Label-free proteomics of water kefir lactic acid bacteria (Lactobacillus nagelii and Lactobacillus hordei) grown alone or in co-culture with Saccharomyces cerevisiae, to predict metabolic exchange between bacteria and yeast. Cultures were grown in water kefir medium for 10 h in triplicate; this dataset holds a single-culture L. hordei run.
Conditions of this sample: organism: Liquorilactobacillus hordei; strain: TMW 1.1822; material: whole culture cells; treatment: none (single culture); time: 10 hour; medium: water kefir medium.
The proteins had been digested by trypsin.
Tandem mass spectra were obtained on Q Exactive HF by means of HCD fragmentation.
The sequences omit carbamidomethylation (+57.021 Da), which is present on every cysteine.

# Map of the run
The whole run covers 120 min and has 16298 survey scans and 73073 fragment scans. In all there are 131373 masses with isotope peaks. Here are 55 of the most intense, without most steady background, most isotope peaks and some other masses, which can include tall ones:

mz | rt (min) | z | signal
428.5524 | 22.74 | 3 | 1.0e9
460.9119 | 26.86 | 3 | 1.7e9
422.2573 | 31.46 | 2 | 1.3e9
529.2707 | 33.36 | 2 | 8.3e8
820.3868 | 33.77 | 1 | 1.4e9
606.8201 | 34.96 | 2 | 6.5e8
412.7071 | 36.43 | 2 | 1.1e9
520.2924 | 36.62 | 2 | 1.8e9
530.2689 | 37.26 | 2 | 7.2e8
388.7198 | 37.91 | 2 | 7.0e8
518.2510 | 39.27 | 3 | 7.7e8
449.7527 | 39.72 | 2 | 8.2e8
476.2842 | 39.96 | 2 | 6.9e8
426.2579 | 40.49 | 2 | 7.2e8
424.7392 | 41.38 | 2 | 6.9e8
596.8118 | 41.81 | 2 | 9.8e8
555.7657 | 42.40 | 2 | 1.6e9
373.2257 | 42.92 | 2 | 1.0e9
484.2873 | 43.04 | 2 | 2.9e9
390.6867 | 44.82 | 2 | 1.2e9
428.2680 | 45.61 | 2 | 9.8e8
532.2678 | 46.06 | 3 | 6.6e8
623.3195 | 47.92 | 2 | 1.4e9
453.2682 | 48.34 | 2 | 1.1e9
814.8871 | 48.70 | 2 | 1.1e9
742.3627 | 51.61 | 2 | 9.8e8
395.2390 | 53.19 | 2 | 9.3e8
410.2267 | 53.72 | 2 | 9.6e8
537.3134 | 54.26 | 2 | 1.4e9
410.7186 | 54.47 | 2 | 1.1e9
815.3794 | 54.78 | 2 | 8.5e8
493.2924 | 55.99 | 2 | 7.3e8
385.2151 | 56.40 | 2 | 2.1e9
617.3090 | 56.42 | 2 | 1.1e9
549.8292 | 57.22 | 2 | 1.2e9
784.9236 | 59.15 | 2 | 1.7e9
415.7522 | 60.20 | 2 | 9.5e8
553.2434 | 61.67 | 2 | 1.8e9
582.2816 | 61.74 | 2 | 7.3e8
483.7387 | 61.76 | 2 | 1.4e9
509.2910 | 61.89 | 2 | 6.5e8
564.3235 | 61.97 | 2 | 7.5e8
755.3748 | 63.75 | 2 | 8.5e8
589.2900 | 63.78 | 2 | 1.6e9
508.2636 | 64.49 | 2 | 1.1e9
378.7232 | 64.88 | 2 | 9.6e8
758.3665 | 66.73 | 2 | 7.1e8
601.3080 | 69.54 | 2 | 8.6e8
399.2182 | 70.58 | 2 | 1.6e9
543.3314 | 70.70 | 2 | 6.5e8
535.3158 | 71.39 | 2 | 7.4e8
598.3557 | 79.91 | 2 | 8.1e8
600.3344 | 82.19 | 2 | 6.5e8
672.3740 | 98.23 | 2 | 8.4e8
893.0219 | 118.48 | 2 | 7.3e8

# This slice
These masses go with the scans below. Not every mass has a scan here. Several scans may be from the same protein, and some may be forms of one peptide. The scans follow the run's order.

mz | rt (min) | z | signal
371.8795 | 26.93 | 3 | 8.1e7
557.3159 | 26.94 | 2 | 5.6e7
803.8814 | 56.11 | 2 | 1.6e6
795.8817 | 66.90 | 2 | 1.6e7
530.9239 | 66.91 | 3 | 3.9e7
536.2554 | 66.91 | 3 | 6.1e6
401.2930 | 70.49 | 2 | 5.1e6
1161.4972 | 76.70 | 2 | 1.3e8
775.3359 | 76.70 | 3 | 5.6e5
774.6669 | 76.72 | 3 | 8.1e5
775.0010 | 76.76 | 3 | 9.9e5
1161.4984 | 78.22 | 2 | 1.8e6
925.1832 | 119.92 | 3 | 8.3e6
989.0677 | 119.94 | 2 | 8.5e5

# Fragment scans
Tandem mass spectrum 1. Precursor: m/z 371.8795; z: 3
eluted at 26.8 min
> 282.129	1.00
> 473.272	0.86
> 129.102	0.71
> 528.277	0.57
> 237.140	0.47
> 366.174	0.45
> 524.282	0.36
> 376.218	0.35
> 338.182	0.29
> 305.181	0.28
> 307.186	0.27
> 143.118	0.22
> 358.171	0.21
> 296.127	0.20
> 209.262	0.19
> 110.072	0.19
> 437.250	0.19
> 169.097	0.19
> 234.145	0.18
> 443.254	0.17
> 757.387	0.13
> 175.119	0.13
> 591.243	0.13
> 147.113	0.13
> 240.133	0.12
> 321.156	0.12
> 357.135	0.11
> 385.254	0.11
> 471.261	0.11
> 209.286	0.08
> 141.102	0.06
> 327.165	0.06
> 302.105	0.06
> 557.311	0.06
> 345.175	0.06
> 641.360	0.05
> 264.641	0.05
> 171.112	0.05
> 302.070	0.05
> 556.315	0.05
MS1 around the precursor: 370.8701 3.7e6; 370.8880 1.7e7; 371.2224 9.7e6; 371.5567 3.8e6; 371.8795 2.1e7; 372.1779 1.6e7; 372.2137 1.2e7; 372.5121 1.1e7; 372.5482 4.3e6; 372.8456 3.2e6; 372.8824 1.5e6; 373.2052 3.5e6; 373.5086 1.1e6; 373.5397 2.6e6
Assignment: AVKNDLPAASK
P(correct): 99%
Protein: Triosephosphate isomerase (tpiA, A0A3S6QSM0, Liquorilactobacillus hordei)
Interpreted peaks:
147.113	y1
234.145	y2
305.181	y3
376.218	y4
473.272	y5
237.140	y5++
171.112	b2
528.277	b5
264.641	b5++
641.360	b6
129.102	y1-H2O
141.102	b3-H2O++
143.118	a2
240.133	int(PAA)
327.165	int(PAAS)
358.171	int(KND)

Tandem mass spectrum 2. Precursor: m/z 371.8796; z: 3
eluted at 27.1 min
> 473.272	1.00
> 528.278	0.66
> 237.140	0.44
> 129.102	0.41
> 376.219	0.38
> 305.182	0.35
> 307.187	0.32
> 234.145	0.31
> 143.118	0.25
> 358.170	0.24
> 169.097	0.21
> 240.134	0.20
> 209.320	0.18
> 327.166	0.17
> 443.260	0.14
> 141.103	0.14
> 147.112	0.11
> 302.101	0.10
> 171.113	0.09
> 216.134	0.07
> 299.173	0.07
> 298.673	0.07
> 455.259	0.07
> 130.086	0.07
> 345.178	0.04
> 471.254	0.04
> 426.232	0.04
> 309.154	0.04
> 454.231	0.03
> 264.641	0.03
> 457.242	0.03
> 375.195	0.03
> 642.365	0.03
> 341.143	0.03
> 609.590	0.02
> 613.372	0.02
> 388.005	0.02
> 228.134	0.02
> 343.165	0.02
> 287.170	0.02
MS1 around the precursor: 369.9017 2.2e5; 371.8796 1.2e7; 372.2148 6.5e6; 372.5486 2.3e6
Same precursor as scan 1 and at about the same time. Recurring here: scan 1's b5, b5++, y1, y2, y3, y4, y5 and y5++.
Assignment: AVKNDLPAASK
P(correct): 99%
Protein: Triosephosphate isomerase (tpiA, A0A3S6QSM0, Liquorilactobacillus hordei)
Interpreted peaks:
147.112	y1
234.145	y2
305.182	y3
376.219	y4
473.272	y5
237.140	y5++
171.113	b2
528.278	b5
264.641	b5++
129.102	y1-H2O
130.086	y1-NH3
216.134	y2-H2O
287.170	y3-H2O
455.259	y5-H2O
228.134	y5-H2O++
141.103	b3-H2O++
143.118	a2
169.097	int(PA)
240.134	int(PAA)
327.166	int(PAAS)
358.170	int(KND)
457.242	int(VKND)
471.254	int(KNDL)

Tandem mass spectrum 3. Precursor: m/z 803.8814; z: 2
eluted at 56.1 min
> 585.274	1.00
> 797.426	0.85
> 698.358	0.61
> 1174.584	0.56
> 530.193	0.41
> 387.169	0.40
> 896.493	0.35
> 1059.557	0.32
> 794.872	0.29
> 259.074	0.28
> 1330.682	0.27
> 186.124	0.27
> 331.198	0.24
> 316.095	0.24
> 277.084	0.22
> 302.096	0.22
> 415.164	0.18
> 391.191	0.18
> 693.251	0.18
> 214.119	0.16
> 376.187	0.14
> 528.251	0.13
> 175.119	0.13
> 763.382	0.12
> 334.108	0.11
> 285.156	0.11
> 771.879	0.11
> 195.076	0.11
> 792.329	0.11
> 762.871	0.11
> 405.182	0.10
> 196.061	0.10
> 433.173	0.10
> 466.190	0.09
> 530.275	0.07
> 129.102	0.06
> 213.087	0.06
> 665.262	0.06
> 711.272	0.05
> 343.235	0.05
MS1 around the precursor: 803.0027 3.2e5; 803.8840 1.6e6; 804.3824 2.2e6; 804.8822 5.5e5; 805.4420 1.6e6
Assignment: EM(ox)GVDYVVIGHSER
P(correct): 99%
Protein: Triosephosphate isomerase (tpiA, A0A3S6QSM0, Liquorilactobacillus hordei)
Interpreted peaks:
175.119	y1
391.191	y3
528.251	y4
585.274	y5
698.358	y6
797.426	y7
896.493	y8
1059.557	y9
530.275	y9++
1174.584	y10
1330.682	y12
277.084	b2
334.108	b3
433.173	b4
711.272	b6
213.087	b2-CH4SO
259.074	b2-H2O
316.095	b3-H2O
415.164	b4-H2O
530.193	b5-H2O
693.251	b6-H2O
792.329	b7-H2O
405.182	a4
771.879	prec-CH4SO++
794.872	prec-H2O++

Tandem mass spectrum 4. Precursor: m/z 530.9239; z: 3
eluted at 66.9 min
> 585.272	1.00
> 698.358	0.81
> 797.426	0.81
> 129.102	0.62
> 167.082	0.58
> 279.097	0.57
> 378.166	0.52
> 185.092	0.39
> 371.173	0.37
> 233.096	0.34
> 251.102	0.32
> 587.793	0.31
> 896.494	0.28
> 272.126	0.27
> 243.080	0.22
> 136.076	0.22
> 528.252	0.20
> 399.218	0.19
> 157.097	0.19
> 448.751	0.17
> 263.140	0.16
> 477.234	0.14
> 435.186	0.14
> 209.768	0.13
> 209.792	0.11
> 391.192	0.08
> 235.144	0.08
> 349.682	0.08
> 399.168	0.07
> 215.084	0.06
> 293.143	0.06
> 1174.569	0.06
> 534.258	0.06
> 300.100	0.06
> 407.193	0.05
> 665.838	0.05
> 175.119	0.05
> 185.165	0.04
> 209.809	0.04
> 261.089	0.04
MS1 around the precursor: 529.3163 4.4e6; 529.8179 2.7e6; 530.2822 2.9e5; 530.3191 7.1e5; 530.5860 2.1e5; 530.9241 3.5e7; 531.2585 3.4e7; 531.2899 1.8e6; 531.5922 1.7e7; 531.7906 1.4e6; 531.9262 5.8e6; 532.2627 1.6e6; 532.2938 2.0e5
Compared with scan 3, the neutral mass is about 16.00 Da lighter. The peaks in common include scan 3's y1, y3, y4, y5, y6, y7 and y8. Moved by the same mass: scan 3's b2 to 261.089.
Assignment: EMGVDYVVIGHSER
P(correct): 99%
Protein: Triosephosphate isomerase (tpiA, A0A3S6QSM0, Liquorilactobacillus hordei)
Interpreted peaks:
175.119	y1
391.192	y3
528.252	y4
585.272	y5
293.143	y5++
698.358	y6
349.682	y6++
797.426	y7
399.218	y7++
896.494	y8
448.751	y8++
587.793	y10++
665.838	y12++
261.089	b2
243.080	b2-H2O
300.100	b3-H2O
399.168	b4-H2O
233.096	a2
129.102	int(GV-CO)
157.097	int(GV)
235.144	int(YV-CO)
251.102	int(DY-CO)
263.140	int(YV)
272.126	int(GVD)
279.097	int(DY)
378.166	int(VDY)
435.186	int(GVDY)
477.234	int(VDYV)
136.076	Y immonium

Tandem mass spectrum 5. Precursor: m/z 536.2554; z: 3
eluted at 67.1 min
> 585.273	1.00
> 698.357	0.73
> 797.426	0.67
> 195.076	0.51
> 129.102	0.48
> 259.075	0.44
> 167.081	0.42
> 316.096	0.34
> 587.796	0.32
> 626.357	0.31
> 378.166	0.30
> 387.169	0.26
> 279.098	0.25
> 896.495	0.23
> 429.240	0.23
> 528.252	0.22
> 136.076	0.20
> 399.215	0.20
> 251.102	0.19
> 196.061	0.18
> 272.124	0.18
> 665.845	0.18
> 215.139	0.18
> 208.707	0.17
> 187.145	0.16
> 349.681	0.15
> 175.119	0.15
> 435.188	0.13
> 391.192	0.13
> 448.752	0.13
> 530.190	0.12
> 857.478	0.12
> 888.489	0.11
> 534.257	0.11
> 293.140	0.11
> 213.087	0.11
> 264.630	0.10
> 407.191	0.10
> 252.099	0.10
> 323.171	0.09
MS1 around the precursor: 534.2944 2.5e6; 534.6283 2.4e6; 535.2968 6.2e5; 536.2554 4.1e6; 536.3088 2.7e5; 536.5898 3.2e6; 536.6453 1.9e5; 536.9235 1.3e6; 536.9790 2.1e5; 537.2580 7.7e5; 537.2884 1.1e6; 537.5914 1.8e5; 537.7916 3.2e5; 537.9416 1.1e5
The same neutral mass as scan 3, at another charge, but 11 min later. Shared peaks include scan 3's y1, y3, y4, y5, y6, y7 and y8.
Assignment: EM(ox)GVDYVVIGHSER
P(correct): 99%
Protein: Triosephosphate isomerase (tpiA, A0A3S6QSM0, Liquorilactobacillus hordei)
Interpreted peaks:
175.119	y1
391.192	y3
528.252	y4
264.630	y4++
585.273	y5
293.140	y5++
698.357	y6
349.681	y6++
797.426	y7
399.215	y7++
896.495	y8
448.752	y8++
587.796	y10++
665.845	y12++
213.087	b2-CH4SO
259.075	b2-H2O
316.096	b3-H2O
530.190	b5-H2O
251.102	int(DY-CO)
272.124	int(GVD)
279.098	int(DY)
378.166	int(VDY)
435.188	int(GVDY)
136.076	Y immonium

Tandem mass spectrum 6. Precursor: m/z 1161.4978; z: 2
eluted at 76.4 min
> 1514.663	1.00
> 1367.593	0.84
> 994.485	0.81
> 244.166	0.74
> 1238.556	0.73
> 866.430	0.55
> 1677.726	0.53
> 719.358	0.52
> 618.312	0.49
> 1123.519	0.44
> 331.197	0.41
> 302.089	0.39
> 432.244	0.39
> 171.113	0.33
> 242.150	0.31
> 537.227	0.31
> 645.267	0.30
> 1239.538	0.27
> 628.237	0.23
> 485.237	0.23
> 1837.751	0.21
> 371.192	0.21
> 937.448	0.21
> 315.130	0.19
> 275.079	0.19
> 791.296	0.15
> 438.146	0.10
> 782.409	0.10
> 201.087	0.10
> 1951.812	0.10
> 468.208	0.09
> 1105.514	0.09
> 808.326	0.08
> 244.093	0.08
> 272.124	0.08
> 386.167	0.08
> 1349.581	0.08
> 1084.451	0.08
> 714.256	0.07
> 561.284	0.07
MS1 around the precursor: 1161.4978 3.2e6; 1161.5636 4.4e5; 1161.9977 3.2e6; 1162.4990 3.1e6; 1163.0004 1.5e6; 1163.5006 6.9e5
Assignment: VAAENCYFEDEGAFTGETSPK
P(correct): 99%
Protein: Triosephosphate isomerase (tpiA, A0A3S6QSM0, Liquorilactobacillus hordei)
Interpreted peaks:
244.166	y2
331.197	y3
432.244	y4
561.284	y5
618.312	y6
719.358	y7
866.430	y8
994.485	y10
1123.519	y11
1238.556	y12
1367.593	y13
1514.663	y14
1677.726	y15
1837.751	y16
1951.812	y17
171.113	b2
242.150	b3
371.192	b4
485.237	b5
645.267	b6
808.326	b7
1084.451	b9
1105.514	y11-H2O
1349.581	y13-H2O
468.208	b5-NH3
628.237	b6-NH3
791.296	b7-NH3
201.087	int(AE)
244.093	int(EN)
272.124	int(AAE)
275.079	int(NC)
315.130	int(AEN)
386.167	int(AAEN)
438.146	int(NCY)

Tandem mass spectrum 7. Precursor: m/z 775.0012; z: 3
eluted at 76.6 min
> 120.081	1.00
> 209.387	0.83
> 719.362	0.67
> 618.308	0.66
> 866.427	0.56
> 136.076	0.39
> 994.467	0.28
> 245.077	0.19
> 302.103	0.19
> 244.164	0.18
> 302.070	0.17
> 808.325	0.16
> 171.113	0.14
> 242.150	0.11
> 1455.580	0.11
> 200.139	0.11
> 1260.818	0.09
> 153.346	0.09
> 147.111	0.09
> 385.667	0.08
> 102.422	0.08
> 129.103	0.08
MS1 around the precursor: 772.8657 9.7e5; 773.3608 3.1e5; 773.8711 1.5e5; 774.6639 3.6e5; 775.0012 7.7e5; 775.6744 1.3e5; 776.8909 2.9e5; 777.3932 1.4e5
Assignment: VAAENCYFEDEGAFTGETSPK via the M+1 peak
P(correct): 90%
Protein: Triosephosphate isomerase (tpiA, A0A3S6QSM0, Liquorilactobacillus hordei)
Interpreted peaks:
147.111	y1
244.164	y2
618.308	y6
719.362	y7
866.427	y8
994.467	y10
171.113	b2
242.150	b3
808.325	b7
129.103	y1-H2O
245.077	int(ED)
120.081	F immonium
136.076	Y immonium

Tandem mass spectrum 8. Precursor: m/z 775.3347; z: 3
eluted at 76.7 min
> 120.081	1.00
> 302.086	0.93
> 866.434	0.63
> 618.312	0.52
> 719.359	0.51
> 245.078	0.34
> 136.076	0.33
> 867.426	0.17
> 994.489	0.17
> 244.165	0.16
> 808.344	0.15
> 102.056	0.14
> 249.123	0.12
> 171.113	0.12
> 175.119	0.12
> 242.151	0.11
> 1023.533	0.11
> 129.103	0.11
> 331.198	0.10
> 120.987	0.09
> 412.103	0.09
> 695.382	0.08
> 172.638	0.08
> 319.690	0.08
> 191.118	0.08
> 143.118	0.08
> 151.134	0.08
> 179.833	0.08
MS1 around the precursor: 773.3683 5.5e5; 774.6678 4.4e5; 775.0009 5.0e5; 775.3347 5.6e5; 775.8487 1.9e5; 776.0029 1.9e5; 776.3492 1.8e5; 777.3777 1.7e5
Assignment: VAAENCYFEDEGAFTGETSPK via the M+2 peak
P(correct): 90%
Protein: Triosephosphate isomerase (tpiA, A0A3S6QSM0, Liquorilactobacillus hordei)
Interpreted peaks:
244.165	y2
331.198	y3
618.312	y6
719.359	y7
866.434	y8
994.489	y10
171.113	b2
242.151	b3
129.103	y1-H2O
143.118	a2
245.078	int(ED)
249.123	int(FT)
102.056	E immonium
120.081	F immonium
136.076	Y immonium

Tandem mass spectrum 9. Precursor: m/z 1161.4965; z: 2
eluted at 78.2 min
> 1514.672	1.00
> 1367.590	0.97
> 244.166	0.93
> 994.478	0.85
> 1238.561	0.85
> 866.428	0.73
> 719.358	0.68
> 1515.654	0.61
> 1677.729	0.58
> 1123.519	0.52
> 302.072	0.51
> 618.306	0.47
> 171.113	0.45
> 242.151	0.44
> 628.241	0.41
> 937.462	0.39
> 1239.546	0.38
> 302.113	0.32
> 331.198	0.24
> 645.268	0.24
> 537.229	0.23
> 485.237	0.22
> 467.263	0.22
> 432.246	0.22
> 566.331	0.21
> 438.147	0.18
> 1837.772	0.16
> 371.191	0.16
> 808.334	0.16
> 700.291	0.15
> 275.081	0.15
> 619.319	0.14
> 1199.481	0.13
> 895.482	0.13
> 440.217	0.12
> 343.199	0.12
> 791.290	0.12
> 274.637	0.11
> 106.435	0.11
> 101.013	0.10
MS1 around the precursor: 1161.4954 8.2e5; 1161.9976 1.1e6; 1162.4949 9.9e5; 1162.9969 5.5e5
The same precursor as scan 6, but 2 min later. The peaks in common include scan 6's y8, y10, y11, y12, y13, y14, y15 and y16.
Assignment: VAAENCYFEDEGAFTGETSPK
P(correct): 99%
Protein: Triosephosphate isomerase (tpiA, A0A3S6QSM0, Liquorilactobacillus hordei)
Interpreted peaks:
244.166	y2
331.198	y3
432.246	y4
618.306	y6
719.358	y7
866.428	y8
937.462	y9
994.478	y10
1123.519	y11
1238.561	y12
1367.590	y13
1514.672	y14
1677.729	y15
1837.772	y16
171.113	b2
242.151	b3
371.191	b4
485.237	b5
645.268	b6
808.334	b7
1199.481	b10
628.241	b6-NH3
791.290	b7-NH3
343.199	a4
275.081	int(NC)
438.147	int(NCY)

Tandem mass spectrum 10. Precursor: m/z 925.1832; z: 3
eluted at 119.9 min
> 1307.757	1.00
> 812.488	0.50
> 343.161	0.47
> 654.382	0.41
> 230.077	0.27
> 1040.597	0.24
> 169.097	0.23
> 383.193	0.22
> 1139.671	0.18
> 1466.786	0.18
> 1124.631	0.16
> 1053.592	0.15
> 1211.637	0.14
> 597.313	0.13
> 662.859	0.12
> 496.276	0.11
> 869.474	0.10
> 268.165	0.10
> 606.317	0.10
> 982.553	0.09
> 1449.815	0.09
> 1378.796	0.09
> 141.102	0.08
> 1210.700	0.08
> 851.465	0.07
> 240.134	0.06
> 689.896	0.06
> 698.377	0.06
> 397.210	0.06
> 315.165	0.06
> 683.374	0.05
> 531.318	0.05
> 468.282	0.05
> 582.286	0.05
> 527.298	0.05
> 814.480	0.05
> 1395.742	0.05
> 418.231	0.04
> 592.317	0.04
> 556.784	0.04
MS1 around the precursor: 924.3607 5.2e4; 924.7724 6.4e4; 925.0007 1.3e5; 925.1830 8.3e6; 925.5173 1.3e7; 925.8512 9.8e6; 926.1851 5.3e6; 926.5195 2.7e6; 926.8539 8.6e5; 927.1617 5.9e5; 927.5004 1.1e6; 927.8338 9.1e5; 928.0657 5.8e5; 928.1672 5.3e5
Assignment: NDLPAASKVESVIAAPAVDLPALLEAAK
P(correct): 99%
Protein: Triosephosphate isomerase (tpiA, A0A3S6QSM0, Liquorilactobacillus hordei)
Interpreted peaks:
418.231	y4
531.318	y5
812.488	y8
1040.597	y10
1139.671	y11
1210.700	y12
1307.757	y13
654.382	y13++
1378.796	y14
689.896	y14++
1449.815	y15
230.077	b2
343.161	b3
582.286	b6
556.784	b11++
1211.637	b12
606.317	b12++
662.859	b13++
1395.742	b14
698.377	b14++
1466.786	b15
597.313	b12-H2O++
315.165	a3
141.102	int(PA-CO)
169.097	int(PA)
240.134	int(PAA)
268.165	int(PAV)
383.193	int(PAVD)
397.210	int(DLPA)
496.276	int(PAVDL)

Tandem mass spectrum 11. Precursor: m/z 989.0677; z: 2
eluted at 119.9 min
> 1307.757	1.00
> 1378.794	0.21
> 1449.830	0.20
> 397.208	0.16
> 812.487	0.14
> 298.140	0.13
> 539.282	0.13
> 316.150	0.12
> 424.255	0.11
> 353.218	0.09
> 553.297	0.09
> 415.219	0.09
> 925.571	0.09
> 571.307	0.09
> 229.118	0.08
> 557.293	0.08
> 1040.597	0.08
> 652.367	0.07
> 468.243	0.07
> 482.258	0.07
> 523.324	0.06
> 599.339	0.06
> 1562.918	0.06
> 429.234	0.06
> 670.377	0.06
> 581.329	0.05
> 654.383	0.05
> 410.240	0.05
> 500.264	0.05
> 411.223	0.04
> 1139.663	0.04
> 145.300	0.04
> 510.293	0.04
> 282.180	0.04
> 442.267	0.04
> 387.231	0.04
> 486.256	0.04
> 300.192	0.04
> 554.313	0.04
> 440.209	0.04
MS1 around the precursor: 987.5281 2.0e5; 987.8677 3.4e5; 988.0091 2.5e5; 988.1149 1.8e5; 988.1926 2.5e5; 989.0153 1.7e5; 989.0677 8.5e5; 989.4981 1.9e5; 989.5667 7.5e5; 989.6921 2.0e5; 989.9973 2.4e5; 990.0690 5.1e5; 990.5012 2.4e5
Against scan 10, this peptide measures about 796.41 Da lighter. The peaks in common include scan 10's y8, y10, y11, y13, y13++, y14 and y15. Moved by the same mass: scan 10's b12 to 415.219 (b4 here), b14 to 599.339 (b6 here), b15 to 670.377 (b7 here).
Assignment: VESVIAAPAVDLPALLEAAK
P(correct): 99%
Protein: Triosephosphate isomerase (tpiA, A0A3S6QSM0, Liquorilactobacillus hordei)
Interpreted peaks:
812.487	y8
925.571	y9
1040.597	y10
1139.663	y11
1307.757	y13
654.383	y13++
1378.794	y14
1449.830	y15
1562.918	y16
229.118	b2
316.150	b3
415.219	b4
599.339	b6
670.377	b7
298.140	b3-H2O
397.208	b4-H2O
510.293	b5-H2O
581.329	b6-H2O
652.367	b7-H2O
282.180	int(LPA)
300.192	int(SVI)
353.218	int(IAAP)
429.234	int(ESVI)

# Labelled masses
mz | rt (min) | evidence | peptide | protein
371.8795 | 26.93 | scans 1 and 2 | AVKNDLPAASK | tpiA
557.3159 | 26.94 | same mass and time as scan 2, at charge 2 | AVKNDLPAASK | tpiA
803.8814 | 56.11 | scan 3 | EM(ox)GVDYVVIGHSER | tpiA
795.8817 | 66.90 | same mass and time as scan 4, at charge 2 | EMGVDYVVIGHSER | tpiA
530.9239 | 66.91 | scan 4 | EMGVDYVVIGHSER | tpiA
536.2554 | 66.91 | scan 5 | EM(ox)GVDYVVIGHSER | tpiA
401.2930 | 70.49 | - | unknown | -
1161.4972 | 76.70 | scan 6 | VAAENCYFEDEGAFTGETSPK | tpiA
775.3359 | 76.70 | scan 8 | VAAENCYFEDEGAFTGETSPK via the M+2 peak | tpiA
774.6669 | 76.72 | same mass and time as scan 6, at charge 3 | VAAENCYFEDEGAFTGETSPK | tpiA
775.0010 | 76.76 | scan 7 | VAAENCYFEDEGAFTGETSPK via the M+1 peak | tpiA
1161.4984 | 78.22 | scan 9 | VAAENCYFEDEGAFTGETSPK | tpiA
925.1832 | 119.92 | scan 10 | NDLPAASKVESVIAAPAVDLPALLEAAK | tpiA
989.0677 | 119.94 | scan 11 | VESVIAAPAVDLPALLEAAK | tpiA

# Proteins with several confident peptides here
- Scans 1, 2, 3, 4, 5, 6, 7, 8, 9, 10 and 11: 5 peptides of Triosephosphate isomerase (tpiA, A0A3S6QSM0, Liquorilactobacillus hordei). These scans cover residues 25-55, 61-81 and 85-98 of its 251 residues.